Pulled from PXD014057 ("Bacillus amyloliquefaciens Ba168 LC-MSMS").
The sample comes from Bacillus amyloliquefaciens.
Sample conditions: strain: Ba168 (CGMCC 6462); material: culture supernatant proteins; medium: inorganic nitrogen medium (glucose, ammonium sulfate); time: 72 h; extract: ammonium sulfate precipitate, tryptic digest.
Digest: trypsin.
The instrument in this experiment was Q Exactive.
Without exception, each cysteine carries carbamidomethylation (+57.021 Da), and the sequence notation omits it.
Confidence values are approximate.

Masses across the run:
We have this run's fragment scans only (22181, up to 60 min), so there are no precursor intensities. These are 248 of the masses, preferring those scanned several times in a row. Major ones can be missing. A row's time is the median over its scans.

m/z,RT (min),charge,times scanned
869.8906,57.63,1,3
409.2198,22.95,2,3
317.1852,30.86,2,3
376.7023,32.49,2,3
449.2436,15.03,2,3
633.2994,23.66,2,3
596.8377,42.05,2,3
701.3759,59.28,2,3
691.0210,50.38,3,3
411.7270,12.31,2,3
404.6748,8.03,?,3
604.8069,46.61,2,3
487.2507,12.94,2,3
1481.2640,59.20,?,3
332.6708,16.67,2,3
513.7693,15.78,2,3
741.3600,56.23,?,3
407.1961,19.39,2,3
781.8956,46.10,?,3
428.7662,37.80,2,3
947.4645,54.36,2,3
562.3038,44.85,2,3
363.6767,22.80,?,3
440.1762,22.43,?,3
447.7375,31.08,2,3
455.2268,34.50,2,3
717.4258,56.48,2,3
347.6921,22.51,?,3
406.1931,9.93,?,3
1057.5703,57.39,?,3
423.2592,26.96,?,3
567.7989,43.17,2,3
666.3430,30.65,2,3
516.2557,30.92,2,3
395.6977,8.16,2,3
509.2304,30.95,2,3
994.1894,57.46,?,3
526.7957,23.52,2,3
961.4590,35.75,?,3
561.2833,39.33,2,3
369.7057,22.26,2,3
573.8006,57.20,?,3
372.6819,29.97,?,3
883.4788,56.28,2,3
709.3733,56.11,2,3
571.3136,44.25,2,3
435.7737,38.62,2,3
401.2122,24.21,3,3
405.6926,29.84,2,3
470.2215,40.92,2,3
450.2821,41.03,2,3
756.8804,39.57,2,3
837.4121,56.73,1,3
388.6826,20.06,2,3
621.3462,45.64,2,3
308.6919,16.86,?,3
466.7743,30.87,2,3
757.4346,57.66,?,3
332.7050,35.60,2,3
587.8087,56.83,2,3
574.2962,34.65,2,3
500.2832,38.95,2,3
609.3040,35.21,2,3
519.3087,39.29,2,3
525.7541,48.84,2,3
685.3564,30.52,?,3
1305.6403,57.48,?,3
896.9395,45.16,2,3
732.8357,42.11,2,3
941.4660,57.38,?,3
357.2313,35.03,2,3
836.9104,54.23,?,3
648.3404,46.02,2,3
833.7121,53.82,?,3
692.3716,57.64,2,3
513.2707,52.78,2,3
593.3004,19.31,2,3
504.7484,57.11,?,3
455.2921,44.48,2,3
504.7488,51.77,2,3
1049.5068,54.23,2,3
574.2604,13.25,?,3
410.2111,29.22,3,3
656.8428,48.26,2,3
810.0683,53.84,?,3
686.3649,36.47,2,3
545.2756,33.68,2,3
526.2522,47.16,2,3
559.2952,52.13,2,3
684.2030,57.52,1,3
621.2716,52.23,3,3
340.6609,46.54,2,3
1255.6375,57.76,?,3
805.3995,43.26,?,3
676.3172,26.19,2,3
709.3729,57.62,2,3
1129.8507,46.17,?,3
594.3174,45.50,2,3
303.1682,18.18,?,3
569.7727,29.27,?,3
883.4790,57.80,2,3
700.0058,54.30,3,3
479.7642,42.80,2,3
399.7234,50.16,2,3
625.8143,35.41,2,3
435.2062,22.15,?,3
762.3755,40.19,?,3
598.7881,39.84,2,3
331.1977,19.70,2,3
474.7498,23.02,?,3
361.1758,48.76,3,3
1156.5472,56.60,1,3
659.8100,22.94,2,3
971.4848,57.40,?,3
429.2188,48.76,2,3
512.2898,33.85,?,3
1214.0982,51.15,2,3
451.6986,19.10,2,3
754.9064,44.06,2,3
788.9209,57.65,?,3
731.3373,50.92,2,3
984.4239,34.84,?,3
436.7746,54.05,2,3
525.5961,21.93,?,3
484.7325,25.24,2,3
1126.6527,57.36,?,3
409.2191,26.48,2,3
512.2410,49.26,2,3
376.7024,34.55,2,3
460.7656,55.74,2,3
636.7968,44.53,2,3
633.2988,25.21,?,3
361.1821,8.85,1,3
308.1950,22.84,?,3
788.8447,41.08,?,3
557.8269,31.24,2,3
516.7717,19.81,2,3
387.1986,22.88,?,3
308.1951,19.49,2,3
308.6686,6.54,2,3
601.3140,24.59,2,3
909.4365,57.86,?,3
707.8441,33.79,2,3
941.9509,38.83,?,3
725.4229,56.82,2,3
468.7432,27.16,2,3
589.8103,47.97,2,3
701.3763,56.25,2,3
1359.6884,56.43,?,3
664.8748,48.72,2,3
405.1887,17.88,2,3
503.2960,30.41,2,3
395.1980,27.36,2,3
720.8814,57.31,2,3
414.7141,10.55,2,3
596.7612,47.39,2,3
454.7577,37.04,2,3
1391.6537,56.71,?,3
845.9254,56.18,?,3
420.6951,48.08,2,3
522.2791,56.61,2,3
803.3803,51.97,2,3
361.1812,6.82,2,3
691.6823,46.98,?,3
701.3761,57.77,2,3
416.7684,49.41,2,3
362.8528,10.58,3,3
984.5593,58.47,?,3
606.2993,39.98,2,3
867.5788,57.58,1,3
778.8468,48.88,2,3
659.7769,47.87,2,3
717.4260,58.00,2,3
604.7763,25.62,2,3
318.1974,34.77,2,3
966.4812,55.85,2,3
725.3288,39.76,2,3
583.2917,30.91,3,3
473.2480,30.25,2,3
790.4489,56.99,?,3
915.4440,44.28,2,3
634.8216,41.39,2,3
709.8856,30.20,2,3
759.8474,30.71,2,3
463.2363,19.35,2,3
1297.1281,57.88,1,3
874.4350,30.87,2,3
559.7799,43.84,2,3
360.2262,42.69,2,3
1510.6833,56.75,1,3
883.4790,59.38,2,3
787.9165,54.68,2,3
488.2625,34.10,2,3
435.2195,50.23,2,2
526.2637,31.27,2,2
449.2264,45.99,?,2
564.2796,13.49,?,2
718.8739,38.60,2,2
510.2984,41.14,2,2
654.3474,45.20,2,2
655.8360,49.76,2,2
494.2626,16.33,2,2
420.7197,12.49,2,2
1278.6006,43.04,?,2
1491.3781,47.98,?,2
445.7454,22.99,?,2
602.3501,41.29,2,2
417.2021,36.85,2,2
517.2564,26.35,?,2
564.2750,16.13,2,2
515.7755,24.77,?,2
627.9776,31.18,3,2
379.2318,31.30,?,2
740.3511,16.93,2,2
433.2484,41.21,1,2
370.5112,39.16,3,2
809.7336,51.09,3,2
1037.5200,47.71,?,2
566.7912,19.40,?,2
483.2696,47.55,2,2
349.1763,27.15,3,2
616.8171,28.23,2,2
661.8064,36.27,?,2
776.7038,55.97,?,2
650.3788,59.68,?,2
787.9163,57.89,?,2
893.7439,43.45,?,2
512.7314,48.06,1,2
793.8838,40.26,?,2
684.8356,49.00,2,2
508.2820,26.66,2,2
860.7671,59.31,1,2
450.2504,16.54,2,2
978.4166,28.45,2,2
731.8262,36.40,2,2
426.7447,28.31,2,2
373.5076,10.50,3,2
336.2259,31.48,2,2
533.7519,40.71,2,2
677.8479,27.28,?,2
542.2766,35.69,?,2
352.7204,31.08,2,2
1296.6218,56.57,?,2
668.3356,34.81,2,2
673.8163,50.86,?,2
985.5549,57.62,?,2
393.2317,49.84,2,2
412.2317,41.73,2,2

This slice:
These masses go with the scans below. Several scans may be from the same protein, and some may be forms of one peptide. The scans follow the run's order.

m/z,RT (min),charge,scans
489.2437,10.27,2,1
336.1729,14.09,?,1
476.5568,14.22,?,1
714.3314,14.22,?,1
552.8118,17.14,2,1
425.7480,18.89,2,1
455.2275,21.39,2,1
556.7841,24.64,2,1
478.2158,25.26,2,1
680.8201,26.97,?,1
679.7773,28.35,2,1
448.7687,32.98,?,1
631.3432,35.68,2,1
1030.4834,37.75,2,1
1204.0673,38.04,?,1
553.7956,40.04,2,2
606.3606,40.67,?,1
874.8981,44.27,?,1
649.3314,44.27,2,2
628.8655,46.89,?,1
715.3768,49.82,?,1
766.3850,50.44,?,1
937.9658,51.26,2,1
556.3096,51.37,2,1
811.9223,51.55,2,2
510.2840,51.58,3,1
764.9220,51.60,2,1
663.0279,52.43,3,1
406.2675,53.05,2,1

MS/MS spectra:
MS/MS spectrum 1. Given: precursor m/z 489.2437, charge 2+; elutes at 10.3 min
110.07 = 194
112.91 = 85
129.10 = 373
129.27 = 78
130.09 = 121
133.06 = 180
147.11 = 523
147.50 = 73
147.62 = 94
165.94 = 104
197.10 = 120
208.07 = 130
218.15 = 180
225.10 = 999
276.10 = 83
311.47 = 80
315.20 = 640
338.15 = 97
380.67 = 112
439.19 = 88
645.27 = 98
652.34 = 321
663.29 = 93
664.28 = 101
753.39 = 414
Top hit: SHTHAEPAK - 99%
Fragment annotation:
225.10	b2
315.20	y3
147.11	y1
753.39	y7
129.10	y1-H2O
652.34	y6
110.07	H immonium
218.15	y2
130.09	y1-NH3
197.10	a2
380.67	b7++
645.27	b6-H2O
338.15	int HAE
663.29	b6

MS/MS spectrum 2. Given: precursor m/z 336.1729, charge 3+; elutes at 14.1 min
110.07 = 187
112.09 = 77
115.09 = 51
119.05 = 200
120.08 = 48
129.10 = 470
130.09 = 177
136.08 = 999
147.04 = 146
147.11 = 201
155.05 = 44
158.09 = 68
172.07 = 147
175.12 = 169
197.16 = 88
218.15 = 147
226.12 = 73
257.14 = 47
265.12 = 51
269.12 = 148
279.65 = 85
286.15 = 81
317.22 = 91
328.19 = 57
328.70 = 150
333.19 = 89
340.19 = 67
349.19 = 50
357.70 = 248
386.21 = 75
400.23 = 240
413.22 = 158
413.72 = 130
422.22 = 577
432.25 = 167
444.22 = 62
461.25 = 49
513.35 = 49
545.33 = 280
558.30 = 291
Top hit: YERPQTGR - 99%
Fragment annotation:
136.08	Y immonium
422.22	y7++
558.30	y5
357.70	y6++
175.12	y1
413.22	y7-H2O++
413.72	y7-NH3++
333.19	y3
279.65	y5++
286.15	int ER
112.09	R-NH3 immonium
226.12	int PQ
158.09	y1-NH3
444.22	y4-NH3
265.12	a2
349.19	y6-NH3++
461.25	y4

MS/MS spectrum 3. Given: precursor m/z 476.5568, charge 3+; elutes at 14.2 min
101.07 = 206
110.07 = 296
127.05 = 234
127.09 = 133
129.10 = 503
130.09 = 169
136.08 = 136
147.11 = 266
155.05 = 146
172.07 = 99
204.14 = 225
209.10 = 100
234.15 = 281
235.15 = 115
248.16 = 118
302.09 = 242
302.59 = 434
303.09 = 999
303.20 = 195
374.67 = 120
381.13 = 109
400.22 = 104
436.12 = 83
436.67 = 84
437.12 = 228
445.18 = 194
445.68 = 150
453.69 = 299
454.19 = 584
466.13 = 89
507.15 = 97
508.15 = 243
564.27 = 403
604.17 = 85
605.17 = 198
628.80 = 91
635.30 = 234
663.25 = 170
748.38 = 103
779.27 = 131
Top hit: GNGDAHQIASGGESK - 90%
Fragment annotation:
129.10	y1-H2O
564.27	y6
110.07	H immonium
234.15	y2
147.11	y1
635.30	y7
101.07	Q immonium
663.25	b7-NH3
130.09	y1-NH3
155.05	b2-NH3
400.22	int QIAS
748.38	y8
172.07	b2
628.80	y13++

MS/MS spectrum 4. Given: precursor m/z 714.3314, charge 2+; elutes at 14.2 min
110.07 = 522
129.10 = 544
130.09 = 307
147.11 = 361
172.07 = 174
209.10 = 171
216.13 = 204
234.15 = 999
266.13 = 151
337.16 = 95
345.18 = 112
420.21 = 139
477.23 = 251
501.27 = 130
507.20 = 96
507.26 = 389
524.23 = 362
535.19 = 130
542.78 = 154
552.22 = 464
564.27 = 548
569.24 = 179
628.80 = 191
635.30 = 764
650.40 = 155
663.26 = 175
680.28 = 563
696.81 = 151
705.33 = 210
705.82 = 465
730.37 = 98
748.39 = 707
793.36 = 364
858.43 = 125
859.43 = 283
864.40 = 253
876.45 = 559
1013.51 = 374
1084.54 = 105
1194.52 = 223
Same neutral mass as scan 3, in a different charge state and at about the same time. The peaks in common include scan 3's b2, y1, y2, y6, y7, y8 and y13++.
Top hit: GNGDAHQIASGGESK - 99%
Fragment annotation:
234.15	y2
635.30	y7
748.39	y8
680.28	b7
876.45	y9
564.27	y6
129.10	y1-H2O
110.07	H immonium
705.82	precursor-NH3++
552.22	b6
507.26	y10++
1013.51	y10
793.36	b8
147.11	y1
130.09	y1-NH3
859.43	y9-NH3
864.40	b9
477.23	y5
1194.52	b13
705.33	precursor-H2O++
216.13	y2-H2O
628.80	y13++
172.07	b2
209.10	int AH
542.78	y11++
266.13	int HQ
420.21	y4
535.19	b6-NH3
345.18	y3-H2O
1084.54	y11
337.16	int AHQ

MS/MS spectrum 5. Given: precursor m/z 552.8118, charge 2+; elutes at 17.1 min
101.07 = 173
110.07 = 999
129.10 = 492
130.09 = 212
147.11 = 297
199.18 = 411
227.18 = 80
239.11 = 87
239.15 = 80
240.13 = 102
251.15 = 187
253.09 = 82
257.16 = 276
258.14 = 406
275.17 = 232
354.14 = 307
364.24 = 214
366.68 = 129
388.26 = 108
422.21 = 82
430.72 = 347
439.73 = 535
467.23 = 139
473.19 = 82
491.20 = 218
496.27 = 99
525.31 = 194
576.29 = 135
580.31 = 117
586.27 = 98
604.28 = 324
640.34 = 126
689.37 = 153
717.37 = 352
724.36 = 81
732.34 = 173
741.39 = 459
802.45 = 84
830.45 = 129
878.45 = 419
Top hit: LLHTDHIQK - 99%
Fragment annotation:
110.07	H immonium
439.73	y7++
129.10	y1-H2O
741.39	y6
878.45	y7
199.18	a2
258.14	y2-NH3
717.37	b6
430.72	y7-H2O++
354.14	int HTD
147.11	y1
257.16	y2-H2O
275.17	y2
491.20	int HTDH
364.24	b3
130.09	y1-NH3
525.31	y4
251.15	int LH
101.07	Q immonium
689.37	a6
467.23	int LHTD
830.45	b7
640.34	y5
580.31	b5
388.26	y3
496.27	y8++
239.11	int HT
253.09	int DH
724.36	y6-NH3
227.18	b2

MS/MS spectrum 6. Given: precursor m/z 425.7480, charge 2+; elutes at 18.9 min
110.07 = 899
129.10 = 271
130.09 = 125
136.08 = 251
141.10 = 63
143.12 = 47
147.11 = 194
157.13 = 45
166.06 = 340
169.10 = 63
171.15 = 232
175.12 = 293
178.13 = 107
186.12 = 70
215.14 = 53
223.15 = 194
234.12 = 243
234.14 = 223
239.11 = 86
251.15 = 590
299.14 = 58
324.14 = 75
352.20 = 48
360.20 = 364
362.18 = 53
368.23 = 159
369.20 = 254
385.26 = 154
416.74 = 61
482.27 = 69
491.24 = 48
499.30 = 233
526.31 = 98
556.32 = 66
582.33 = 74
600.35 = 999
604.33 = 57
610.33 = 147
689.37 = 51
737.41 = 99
Top hit: LHTNPLR - 99%
Fragment annotation:
600.35	y5
110.07	H immonium
251.15	b2
360.20	y6-H2O++
175.12	y1
369.20	y6++
499.30	y4
223.15	a2
368.23	y3-NH3
385.26	y3
737.41	y6
239.11	int HT
582.33	y5-H2O
482.27	y4-NH3
416.74	precursor-H2O++
352.20	b3

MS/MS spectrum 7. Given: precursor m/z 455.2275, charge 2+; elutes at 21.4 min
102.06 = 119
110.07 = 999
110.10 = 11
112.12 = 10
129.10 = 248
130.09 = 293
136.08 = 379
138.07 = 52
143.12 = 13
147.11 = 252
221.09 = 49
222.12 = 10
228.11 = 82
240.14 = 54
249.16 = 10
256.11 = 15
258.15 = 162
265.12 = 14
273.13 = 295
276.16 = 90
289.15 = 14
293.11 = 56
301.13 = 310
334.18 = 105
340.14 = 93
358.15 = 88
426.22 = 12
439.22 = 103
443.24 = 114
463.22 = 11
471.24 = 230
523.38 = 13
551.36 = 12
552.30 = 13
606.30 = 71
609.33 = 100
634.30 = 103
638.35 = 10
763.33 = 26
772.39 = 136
Top hit: HYGLYEK - 99%
Fragment annotation:
110.07	H immonium
136.08	Y immonium
301.13	b2
273.13	a2
130.09	y1-NH3
147.11	y1
129.10	y1-H2O
471.24	b4
258.15	y2-H2O
772.39	y6
102.06	E immonium
443.24	a4
334.18	int YGL
634.30	b5
439.22	y3
609.33	y5
340.14	b3-H2O
276.16	y2
358.15	b3
606.30	a5
293.11	int YE
221.09	int YG
265.12	int YE-CO
552.30	y4
463.22	int GLYE

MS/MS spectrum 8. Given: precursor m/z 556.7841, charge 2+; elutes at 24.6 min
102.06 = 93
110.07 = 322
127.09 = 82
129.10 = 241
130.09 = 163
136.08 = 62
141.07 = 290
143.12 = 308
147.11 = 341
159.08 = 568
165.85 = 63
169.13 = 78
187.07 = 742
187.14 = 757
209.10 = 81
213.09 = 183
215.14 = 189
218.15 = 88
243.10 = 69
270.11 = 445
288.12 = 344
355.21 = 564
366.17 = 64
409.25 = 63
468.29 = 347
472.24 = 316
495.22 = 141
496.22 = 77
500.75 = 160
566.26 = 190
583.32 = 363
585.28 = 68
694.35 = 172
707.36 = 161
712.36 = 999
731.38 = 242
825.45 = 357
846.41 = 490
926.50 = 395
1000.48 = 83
Top hit: GETIEDIHAK - 99%
Fragment annotation:
712.36	y6
187.14	int TI-CO
187.07	b2
159.08	a2
355.21	y3
270.11	b3-H2O
926.50	y8
583.32	y5
825.45	y7
468.29	y4
288.12	b3
147.11	y1
110.07	H immonium
129.10	y1-H2O
215.14	int TI
694.35	y6-H2O
130.09	y1-NH3
495.22	int EDIH
102.06	E immonium
218.15	y2
209.10	int HA

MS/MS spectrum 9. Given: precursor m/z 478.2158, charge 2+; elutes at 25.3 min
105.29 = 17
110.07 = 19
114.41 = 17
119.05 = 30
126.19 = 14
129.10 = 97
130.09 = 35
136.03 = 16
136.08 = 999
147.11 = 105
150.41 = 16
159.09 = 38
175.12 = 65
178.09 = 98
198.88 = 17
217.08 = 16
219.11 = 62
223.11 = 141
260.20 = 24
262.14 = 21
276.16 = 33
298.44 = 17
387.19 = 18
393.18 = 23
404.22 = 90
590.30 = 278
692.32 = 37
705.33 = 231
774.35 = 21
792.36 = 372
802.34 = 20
Top hit: YSDWQTR - 99%
Fragment annotation:
136.08	Y immonium
792.36	y6
590.30	y4
705.33	y5
223.11	a2
404.22	y3
175.12	y1
159.09	W immonium
276.16	y2
774.35	y6-H2O
387.19	y3-NH3

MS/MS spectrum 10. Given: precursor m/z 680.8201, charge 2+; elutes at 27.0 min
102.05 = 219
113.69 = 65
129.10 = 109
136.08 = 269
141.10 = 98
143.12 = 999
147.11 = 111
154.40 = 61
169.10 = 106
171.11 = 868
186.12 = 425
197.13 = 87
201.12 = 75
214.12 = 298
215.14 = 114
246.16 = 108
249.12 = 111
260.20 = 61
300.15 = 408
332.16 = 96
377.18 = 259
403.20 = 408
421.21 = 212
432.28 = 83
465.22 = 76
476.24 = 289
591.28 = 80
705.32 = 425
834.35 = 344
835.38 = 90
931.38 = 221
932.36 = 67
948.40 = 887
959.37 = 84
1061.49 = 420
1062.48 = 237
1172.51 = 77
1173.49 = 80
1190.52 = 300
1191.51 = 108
Top hit: AVELNENDTEAR - 99%
Fragment annotation:
143.12	a2
948.40	y8
171.11	b2
705.32	y6
1061.49	y9
300.15	b3
834.35	y7
1190.52	y10
476.24	y4
931.38	y8-NH3
102.05	E immonium
246.16	y2
591.28	y5
1173.49	y10-NH3
1172.51	y10-H2O

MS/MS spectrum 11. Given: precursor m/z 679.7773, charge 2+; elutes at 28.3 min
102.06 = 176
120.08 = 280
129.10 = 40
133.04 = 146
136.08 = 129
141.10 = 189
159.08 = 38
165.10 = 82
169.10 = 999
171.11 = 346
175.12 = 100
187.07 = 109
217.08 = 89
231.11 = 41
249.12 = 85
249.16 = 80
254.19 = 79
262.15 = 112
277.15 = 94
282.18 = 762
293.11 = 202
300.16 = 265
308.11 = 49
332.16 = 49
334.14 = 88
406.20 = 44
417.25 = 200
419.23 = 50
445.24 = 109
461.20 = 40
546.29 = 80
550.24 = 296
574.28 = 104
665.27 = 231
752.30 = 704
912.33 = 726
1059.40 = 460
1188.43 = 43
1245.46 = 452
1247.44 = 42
Top hit: IGEFCSDCQSR - 99%
Fragment annotation:
912.33	y7
752.30	y6
1059.40	y8
1245.46	y10
171.11	b2
550.24	y4
120.08	F immonium
300.16	b3
665.27	y5
102.06	E immonium
133.04	C(cam) immonium
262.15	y2
187.07	int GE
175.12	y1
334.14	int GEF
308.11	int FC
159.08	int GE-CO

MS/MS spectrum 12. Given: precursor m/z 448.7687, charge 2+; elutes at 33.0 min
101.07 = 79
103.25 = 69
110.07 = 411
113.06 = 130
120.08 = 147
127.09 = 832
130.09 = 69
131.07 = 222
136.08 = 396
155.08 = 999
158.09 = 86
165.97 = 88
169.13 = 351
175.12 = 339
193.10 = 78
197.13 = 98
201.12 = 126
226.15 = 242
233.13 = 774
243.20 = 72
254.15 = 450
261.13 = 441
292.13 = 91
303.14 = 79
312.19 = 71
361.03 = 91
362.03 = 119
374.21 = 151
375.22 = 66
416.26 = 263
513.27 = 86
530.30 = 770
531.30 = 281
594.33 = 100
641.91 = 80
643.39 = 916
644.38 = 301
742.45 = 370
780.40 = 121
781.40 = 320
Top hit: GPVINGIAR - 99%
Fragment annotation:
155.08	b2
643.39	y6
127.09	a2
530.30	y5
254.15	b3
742.45	y7
169.13	int PV-CO
175.12	y1
416.26	y4
226.15	a3
197.13	int PV
513.27	y5-NH3
158.09	y1-NH3

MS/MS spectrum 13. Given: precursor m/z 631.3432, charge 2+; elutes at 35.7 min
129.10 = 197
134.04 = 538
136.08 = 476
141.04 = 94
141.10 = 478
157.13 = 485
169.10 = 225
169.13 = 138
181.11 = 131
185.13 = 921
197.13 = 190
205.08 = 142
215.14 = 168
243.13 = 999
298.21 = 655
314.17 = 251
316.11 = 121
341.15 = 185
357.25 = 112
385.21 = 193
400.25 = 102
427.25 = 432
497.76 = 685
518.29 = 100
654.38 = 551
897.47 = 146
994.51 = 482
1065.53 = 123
Top hit: VPAPAGDPEAPLK - 95%
Fragment annotation:
497.76	y10++
654.38	y6
994.51	y10
129.10	y1-H2O
385.21	y7++
197.13	b2
341.15	int PAGD
897.47	y9
169.13	a2
357.25	y3

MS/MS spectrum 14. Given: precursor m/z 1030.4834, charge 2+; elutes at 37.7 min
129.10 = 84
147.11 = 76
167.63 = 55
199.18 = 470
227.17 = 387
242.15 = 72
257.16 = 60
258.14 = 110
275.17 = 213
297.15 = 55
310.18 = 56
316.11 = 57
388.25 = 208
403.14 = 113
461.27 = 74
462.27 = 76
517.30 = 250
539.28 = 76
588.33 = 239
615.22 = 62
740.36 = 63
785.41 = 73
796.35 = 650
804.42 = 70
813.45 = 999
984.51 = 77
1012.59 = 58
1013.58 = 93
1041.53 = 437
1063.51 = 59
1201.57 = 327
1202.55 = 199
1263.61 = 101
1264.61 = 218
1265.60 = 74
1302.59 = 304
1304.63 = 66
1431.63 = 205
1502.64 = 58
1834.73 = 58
Top hit: LITDGEETCGGNPQAEIQK - 99%
Fragment annotation:
813.45	y7
199.18	a2
1041.53	y10
227.17	b2
1201.57	y11
517.30	y4
588.33	y5
275.17	y2
388.25	y3
403.14	int TDGE
258.14	y2-NH3
129.10	y1-H2O
984.51	y9
539.28	int PQAEI
147.11	y1
242.15	int IQ
257.16	y2-H2O
316.11	int GEE
297.15	int PQA

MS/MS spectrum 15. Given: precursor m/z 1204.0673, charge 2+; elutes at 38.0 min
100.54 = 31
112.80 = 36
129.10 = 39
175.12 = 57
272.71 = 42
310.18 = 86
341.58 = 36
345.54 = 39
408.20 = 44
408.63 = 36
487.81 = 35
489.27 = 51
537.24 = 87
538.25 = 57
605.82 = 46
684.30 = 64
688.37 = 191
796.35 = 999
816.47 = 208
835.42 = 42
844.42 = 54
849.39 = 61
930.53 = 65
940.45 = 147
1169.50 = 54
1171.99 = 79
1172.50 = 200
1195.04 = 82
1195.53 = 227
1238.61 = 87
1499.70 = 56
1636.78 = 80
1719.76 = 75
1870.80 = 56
Top hit: AAQHEFSHNFGLQHDAQGSGIR - 90%
Fragment annotation:
1195.53	precursor-NH3++
688.37	y7
940.45	y9
537.24	b5
1238.61	y12
1195.04	precursor-H2O++
1636.78	y15
1719.76	b15
684.30	b6
175.12	y1
1499.70	y14
1169.50	b10
489.27	y5
408.20	b4

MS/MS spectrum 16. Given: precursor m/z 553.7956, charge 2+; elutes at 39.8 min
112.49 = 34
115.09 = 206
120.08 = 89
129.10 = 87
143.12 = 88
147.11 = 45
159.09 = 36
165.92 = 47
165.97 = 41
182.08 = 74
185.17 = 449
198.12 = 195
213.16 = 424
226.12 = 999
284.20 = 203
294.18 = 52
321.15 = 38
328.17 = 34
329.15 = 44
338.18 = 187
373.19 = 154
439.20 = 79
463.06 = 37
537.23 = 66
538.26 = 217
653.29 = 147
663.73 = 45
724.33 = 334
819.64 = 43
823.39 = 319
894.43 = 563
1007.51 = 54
Top hit: VLAVADAEYR - 99%
Fragment annotation:
894.43	y8
185.17	a2
213.16	b2
724.33	y6
823.39	y7
538.26	y4
284.20	b3
338.18	y2
653.29	y5
439.20	y8-NH3++
1007.51	y9
321.15	y2-NH3

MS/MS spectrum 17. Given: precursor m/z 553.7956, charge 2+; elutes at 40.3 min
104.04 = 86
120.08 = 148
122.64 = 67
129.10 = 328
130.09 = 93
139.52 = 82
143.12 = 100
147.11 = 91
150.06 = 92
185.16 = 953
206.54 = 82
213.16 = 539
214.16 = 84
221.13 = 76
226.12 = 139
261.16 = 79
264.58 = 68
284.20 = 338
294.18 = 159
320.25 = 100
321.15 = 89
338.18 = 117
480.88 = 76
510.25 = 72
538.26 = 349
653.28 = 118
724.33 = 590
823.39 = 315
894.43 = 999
The same precursor as scan 16. Shared peaks include that scan's b2, b3, y2, y4, y5, y6, y7 and y8.
Top hit: VLAVADAEYR - 99%
Fragment annotation:
894.43	y8
185.16	a2
724.33	y6
213.16	b2
538.26	y4
284.20	b3
823.39	y7
653.28	y5
338.18	y2
321.15	y2-NH3

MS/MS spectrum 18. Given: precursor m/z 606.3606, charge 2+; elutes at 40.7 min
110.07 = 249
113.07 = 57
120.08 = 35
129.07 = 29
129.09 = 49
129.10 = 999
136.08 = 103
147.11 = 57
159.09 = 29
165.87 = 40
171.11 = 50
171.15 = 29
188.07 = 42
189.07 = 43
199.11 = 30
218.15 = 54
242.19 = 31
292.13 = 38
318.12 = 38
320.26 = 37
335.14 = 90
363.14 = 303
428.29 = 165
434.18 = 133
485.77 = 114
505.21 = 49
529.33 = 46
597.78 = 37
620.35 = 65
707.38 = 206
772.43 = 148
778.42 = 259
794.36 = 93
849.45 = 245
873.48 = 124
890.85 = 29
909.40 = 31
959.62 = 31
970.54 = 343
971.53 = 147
Top hit: IKPTGWTPIAK - 99%
Fragment annotation:
129.10	y1-H2O
970.54	y9
428.29	y4
772.43	y7
873.48	y8
485.77	y9++
147.11	y1
218.15	y2
529.33	y5
242.19	b2
159.09	W immonium

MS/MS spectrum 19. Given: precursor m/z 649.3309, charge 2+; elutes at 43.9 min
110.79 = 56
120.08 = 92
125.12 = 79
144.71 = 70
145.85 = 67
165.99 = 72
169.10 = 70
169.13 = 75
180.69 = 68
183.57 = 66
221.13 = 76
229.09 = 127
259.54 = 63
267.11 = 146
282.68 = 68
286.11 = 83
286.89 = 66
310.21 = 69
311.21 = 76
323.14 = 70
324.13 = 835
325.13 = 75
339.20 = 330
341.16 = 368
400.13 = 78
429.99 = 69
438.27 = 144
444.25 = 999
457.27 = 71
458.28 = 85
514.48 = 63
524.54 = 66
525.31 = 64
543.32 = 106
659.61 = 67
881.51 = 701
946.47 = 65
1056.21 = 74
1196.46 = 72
Top hit: GGNGMPAGLVPAEK - 90%
Fragment annotation:
444.25	y4
881.51	y9
339.20	int PAGL
438.27	int PAGLV
229.09	b3
286.11	b4
400.13	b5-NH3

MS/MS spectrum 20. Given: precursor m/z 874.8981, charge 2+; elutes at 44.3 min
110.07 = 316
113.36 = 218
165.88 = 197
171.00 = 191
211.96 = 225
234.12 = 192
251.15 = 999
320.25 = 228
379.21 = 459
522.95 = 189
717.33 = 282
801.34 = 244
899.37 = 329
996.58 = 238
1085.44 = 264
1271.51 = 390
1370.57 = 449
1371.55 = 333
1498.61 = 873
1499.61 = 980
Top hit: IHQVDAWYESEESR - 90%
Fragment annotation:
251.15	b2
1499.61	y12 13C
1498.61	y12
379.21	b3
1370.57	y11
1271.51	y10
899.37	y7
110.07	H immonium
1085.44	y8

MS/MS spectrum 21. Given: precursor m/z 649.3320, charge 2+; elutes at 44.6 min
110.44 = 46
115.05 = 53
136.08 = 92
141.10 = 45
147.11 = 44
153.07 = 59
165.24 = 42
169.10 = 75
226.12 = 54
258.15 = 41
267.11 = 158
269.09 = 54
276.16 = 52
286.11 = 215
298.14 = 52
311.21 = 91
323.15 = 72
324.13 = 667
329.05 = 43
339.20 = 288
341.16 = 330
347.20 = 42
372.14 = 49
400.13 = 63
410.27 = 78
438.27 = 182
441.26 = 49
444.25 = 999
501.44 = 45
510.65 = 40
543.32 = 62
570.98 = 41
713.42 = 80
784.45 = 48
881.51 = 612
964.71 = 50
Same precursor as scan 19. The peaks in common include scan 19's b4, y4 and y9.
Top hit: GGNGMPAGLVPAEK - 99%
Fragment annotation:
444.25	y4
881.51	y9
339.20	int PAGL
286.11	b4
438.27	int PAGLV
713.42	y7
169.10	int PA
400.13	b5-NH3
543.32	y5
269.09	b4-NH3
226.12	int PAG
115.05	b2
276.16	y2
298.14	int PAE
441.26	y9++
784.45	y8
141.10	int PA-CO
147.11	y1
347.20	y3
258.15	y2-H2O

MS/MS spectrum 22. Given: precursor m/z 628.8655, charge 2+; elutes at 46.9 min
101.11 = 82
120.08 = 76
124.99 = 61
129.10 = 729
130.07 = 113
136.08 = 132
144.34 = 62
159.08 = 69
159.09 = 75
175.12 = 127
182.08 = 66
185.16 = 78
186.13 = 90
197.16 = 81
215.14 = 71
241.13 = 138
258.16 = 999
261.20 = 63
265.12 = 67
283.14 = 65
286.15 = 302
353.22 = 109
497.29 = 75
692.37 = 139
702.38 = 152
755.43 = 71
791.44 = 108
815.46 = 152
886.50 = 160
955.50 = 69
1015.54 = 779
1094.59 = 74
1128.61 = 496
Top hit: KLEALLVEGER - 99%
Fragment annotation:
1015.54	y9
1128.61	y10
886.50	y8
815.46	y7
702.38	y6
175.12	y1
353.22	b3-H2O
101.11	a1

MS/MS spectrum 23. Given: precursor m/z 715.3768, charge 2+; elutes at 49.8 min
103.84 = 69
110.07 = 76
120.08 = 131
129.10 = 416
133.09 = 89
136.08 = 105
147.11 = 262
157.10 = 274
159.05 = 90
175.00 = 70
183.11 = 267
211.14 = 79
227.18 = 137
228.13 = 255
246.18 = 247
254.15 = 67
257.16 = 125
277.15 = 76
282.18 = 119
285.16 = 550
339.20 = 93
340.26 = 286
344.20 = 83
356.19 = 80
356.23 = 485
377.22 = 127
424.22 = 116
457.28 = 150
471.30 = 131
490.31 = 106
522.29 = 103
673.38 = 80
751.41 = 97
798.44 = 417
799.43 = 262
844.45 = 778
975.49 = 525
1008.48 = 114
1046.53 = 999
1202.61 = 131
Top hit: AGVGVAMGNAQDIVK - 99%
Fragment annotation:
1046.53	y10
844.45	y8
285.16	b4
975.49	y9
129.10	y1-H2O
157.10	int GV
147.11	y1
228.13	b3
246.18	y2
1202.61	y12
257.16	a4
673.38	y6

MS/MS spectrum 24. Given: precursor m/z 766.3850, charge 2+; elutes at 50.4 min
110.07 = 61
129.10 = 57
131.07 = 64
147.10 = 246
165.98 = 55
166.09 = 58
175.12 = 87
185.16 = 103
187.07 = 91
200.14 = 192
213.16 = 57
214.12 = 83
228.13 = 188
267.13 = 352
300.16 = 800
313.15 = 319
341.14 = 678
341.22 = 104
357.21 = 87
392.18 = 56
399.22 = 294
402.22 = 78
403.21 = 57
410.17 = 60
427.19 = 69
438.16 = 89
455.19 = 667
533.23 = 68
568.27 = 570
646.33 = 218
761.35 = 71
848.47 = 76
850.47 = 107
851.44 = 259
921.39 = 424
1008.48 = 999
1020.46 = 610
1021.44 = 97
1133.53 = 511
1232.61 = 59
Top hit: DALVIVCDTANQGR - 90%
Fragment annotation:
300.16	b3
1020.46	y9
1133.53	y10
921.39	y8
399.22	b4
646.33	y6
187.07	b2
175.12	y1
761.35	y7
1232.61	y11

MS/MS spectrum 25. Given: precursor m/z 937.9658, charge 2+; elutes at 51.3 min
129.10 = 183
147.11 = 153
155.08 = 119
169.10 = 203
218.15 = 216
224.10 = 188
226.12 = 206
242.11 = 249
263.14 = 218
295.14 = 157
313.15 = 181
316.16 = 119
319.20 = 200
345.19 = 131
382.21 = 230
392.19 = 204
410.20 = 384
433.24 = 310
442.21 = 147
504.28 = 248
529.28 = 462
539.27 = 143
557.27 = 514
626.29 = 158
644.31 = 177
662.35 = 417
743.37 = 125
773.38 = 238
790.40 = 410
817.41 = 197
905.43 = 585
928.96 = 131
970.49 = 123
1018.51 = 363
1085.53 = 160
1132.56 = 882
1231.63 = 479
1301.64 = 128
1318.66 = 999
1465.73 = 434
Top hit: PSGPAFSVNLDQGTANTAK - 98%
Fragment annotation:
1318.66	y13
1132.56	y11
905.43	y9
557.27	b6
1231.63	y12
529.28	a6
1465.73	y14
662.35	y7
790.40	y8
410.20	b5
1018.51	y10
433.24	y4
242.11	b3
504.28	y5
773.38	y8-NH3
382.21	a5
218.15	y2
226.12	int GPA
392.19	b5-H2O
169.10	int PA
319.20	y3
817.41	y16++
224.10	b3-H2O
129.10	y1-H2O
313.15	int SGPA
644.31	b7
1085.53	b11
626.29	b7-H2O
147.11	y1
539.27	b6-H2O
928.96	precursor-H2O++
1301.64	y13-NH3
743.37	b8
970.49	b10
316.16	int PAF
155.08	int GP

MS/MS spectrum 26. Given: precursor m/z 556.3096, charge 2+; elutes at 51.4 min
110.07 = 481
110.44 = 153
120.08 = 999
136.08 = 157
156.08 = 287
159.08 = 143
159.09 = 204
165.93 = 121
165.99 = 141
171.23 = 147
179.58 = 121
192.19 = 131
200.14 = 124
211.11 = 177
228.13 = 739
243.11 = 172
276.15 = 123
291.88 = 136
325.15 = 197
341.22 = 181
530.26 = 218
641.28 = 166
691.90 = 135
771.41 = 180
Top hit: LNLLQSTVSH - 99%
Fragment annotation:
228.13	b2
110.07	H immonium
156.08	y1
530.26	y5
341.22	b3
771.41	y7
211.11	b2-NH3
243.11	y2
641.28	y6-NH3
200.14	a2

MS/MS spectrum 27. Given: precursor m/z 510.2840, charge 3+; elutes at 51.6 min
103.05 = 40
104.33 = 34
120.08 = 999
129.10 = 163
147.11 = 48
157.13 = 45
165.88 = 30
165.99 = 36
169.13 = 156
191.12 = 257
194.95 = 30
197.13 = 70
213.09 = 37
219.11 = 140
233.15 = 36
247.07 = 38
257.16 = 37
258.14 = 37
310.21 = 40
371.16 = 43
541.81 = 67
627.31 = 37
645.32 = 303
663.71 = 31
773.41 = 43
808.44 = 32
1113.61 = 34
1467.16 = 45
Top hit: FALDPVLKPTGDQK - 90%
Fragment annotation:
120.08	F immonium
645.32	y6
191.12	a2
129.10	y1-H2O
169.13	int PV-CO
219.11	b2
197.13	int PV
541.81	b10++
147.11	y1
371.16	int PTGD
773.41	y7
213.09	int DP
258.14	y2-NH3
257.16	y2-H2O
627.31	y6-H2O

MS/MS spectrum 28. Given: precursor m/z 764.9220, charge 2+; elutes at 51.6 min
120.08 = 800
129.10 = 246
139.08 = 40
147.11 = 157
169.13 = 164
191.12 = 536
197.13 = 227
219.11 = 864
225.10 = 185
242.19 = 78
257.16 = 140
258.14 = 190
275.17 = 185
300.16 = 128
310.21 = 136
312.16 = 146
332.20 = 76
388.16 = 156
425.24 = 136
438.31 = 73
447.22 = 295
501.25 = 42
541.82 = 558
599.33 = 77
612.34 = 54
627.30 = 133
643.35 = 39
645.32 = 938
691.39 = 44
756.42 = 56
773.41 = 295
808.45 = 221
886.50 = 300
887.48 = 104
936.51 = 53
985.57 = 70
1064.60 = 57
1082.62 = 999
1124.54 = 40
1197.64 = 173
Same neutral mass as scan 27, in a different charge state and at about the same time. Recurring here: that scan's b2, b10++, y1, y6 and y7.
Top hit: FALDPVLKPTGDQK - 99%
Fragment annotation:
1082.62	b10
645.32	y6
219.11	b2
120.08	F immonium
541.82	b10++
191.12	a2
886.50	y8
447.22	b4
773.41	y7
129.10	y1-H2O
197.13	int PV
258.14	y2-NH3
275.17	y2
1197.64	y11
169.13	int PV-CO
147.11	y1
312.16	int DPV
257.16	y2-H2O
425.24	int LDPV
310.21	int PVL
300.16	int ALD
242.19	int LK
599.33	y11++
332.20	b3
438.31	int PVLK
985.57	y9
691.39	y13++
643.35	b6

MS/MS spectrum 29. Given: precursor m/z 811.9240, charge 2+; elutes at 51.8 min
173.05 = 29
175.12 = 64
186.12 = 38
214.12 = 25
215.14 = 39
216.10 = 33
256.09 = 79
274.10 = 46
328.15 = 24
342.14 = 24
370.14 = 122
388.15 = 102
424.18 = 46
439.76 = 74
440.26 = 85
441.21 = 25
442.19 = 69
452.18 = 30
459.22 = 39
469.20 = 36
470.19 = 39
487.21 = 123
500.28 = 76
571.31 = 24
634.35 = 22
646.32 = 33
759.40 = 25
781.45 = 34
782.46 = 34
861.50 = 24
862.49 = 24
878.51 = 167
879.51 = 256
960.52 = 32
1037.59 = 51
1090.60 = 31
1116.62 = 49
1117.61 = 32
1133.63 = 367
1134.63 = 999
Top hit: DGTNVPGTPPLAPLDR isolated at M+3 - 90%
Fragment annotation:
1134.63	y11 13C
1133.63	y11
879.51	y8 13C
878.51	y8
487.21	b5
370.14	b4-H2O
388.15	b4
440.26	y8++ 13C
256.09	b3-H2O
500.28	y4
439.76	y8++
175.12	y1
274.10	b3
459.22	a5
470.19	b5-NH3
186.12	int NV-CO
469.20	b5-H2O
782.46	y7 13C
781.45	y7
216.10	int TN
173.05	b2
214.12	int NV
571.31	y5

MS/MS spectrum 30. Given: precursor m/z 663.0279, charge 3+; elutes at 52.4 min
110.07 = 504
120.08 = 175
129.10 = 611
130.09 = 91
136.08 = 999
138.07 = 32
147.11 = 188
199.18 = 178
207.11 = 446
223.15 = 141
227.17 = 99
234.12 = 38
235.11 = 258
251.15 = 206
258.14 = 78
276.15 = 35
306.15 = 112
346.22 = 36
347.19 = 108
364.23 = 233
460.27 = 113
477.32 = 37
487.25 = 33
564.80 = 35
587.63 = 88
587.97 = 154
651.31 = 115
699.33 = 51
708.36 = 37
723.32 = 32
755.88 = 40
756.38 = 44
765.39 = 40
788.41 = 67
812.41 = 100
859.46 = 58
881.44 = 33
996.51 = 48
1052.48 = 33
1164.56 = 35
Top hit: ILHLLSQGEHAVNDIAEK - 99%
Fragment annotation:
129.10	y1-H2O
110.07	H immonium
364.23	b3
147.11	y1
199.18	a2
587.97	y16+++ 13C
460.27	y4
347.19	y3
812.41	y15++
227.17	b2
130.09	y1-NH3
587.63	y16+++
258.14	y2-H2O
788.41	y7
699.33	y13++
996.51	y9
756.38	y14++ 13C
755.88	y14++
477.32	b4
346.22	b3-H2O
1164.56	y11-H2O
276.15	y2

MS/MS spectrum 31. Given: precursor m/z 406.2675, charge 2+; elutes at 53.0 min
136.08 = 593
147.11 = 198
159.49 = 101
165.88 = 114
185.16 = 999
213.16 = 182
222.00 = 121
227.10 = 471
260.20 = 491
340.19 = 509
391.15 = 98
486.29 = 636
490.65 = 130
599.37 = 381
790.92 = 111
Top hit: VLPELLK - 65%
Fragment annotation:
185.16	a2
340.19	int LPE
260.20	y2
227.10	int PE
599.37	y5
147.11	y1
213.16	b2

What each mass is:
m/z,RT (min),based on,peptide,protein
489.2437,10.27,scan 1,SHTHAEPAK,Peptidase M84 (A0AAP7N7R8)
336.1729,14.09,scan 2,YERPQTGR,hisS
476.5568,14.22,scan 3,GNGDAHQIASGGESK,Cytochrome c (A0A9Q3LBS2)
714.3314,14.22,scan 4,GNGDAHQIASGGESK,Cytochrome c (A0A9Q3LBS2)
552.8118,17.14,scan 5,LLHTDHIQK,Cof-type HAD-IIB family hydrolase (A0A9Q3LGW7)
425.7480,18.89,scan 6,LHTNPLR,hisS
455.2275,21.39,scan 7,HYGLYEK,Menaquinol:cytochrome c reductase iron-sulfur subunit (A0A9Q3QJH2)
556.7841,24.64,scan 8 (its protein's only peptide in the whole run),GETIEDIHAK,carB (rests on one peptide)
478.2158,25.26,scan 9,YSDWQTR,Peptidase M84 (A0AAP7N7R8)
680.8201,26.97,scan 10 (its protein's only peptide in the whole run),AVELNENDTEAR,Tetratricopeptide repeat protein (A0AAP3YD18) (rests on one peptide)
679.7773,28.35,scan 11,IGEFCSDCQSR,hisS
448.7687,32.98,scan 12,GPVINGIAR,Bifunctional oligoribonuclease/PAP phosphatase NrnA (A0AAP3YCQ8)
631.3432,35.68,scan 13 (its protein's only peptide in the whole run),VPAPAGDPEAPLK,lepA (rests on one peptide)
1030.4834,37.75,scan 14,LITDGEETCGGNPQAEIQK,VWA domain-containing protein (A0AAP3YDP2)
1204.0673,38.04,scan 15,AAQHEFSHNFGLQHDAQGSGIR,Peptidase M84 (A0AAP7N7R8)
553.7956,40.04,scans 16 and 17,VLAVADAEYR,Peptidase M84 (A0AAP7N7R8)
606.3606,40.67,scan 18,IKPTGWTPIAK,VWA domain-containing protein (A0AAP3YDP2)
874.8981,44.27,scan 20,IHQVDAWYESEESR,Menaquinol:cytochrome c reductase iron-sulfur subunit (A0A9Q3QJH2)
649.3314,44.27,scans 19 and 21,GGNGMPAGLVPAEK,Cytochrome c (A0A9Q3LBS2)
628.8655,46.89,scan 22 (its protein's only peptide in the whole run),KLEALLVEGER,PH domain-containing protein (A0A0D7XR01) (rests on one peptide)
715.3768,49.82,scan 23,AGVGVAMGNAQDIVK,Cof-type HAD-IIB family hydrolase (A0A9Q3LGW7)
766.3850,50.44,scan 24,DALVIVCDTANQGR,Bifunctional oligoribonuclease/PAP phosphatase NrnA (A0AAP3YCQ8)
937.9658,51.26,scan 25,PSGPAFSVNLDQGTANTAK,Peptidase M84 (A0AAP7N7R8)
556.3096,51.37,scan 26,LNLLQSTVSH,czrA
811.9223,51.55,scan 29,DGTNVPGTPPLAPLDR isolated at M+3,Menaquinol:cytochrome c reductase iron-sulfur subunit (A0A9Q3QJH2)
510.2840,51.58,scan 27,FALDPVLKPTGDQK,Menaquinol:cytochrome c reductase iron-sulfur subunit (A0A9Q3QJH2)
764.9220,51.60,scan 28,FALDPVLKPTGDQK,Menaquinol:cytochrome c reductase iron-sulfur subunit (A0A9Q3QJH2)
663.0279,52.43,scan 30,ILHLLSQGEHAVNDIAEK,czrA
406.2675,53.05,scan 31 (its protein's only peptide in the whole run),VLPELLK (uncertain),"DUF445 domain-containing protein (A0AAP7NBJ2), if the peptide is right (rests on one peptide)"

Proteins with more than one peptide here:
- Scans 1, 9, 15, 16, 17 and 25: 5 peptides of Peptidase M84 (BKP66_09105, A0AAP7N7R8). These scans cover residues 29-37, 102-111, 114-120 and 196-236 of its 266 residues.
- Scans 2, 6 and 11: 3 peptides of Histidine--tRNA ligase (hisS, A0AAP7TAG9). These scans cover residues 114-121 and 188-205 of its 424 residues.
- Scans 3, 4, 19 and 21: 2 peptides of Cytochrome c (PV946_02645, A0A9Q3LBS2). These scans cover residues 27-41 and 95-108 of its 120 residues.
- Scans 5 and 23: 2 peptides of Cof-type HAD-IIB family hydrolase (PV946_16035, A0A9Q3LGW7). These scans cover residues 90-98 and 211-225 of its 249 residues.
- Scans 7, 20, 27, 28 and 29: 4 peptides of Menaquinol:cytochrome c reductase iron-sulfur subunit (PV946_01240, A0A9Q3QJH2). These scans cover residues 35-48, 69-82 and 124-146 of its 167 residues.
- Scans 12 and 24: 2 peptides of Bifunctional oligoribonuclease/PAP phosphatase NrnA (PV946_04185, A0AAP3YCQ8). These scans cover residues 73-86 and 269-277 of its 313 residues.
- Scans 14 and 18: 2 peptides of VWA domain-containing protein (PV946_06470, A0AAP3YDP2). These scans cover residues 117-127 and 149-167 of its 226 residues.
- Scans 26 and 30: 2 peptides of Zn(II)-responsive metalloregulatory transcriptional repressor CzrA (czrA, A0A9Q3LGE5). These scans cover residues 40-67 of its 110 residues.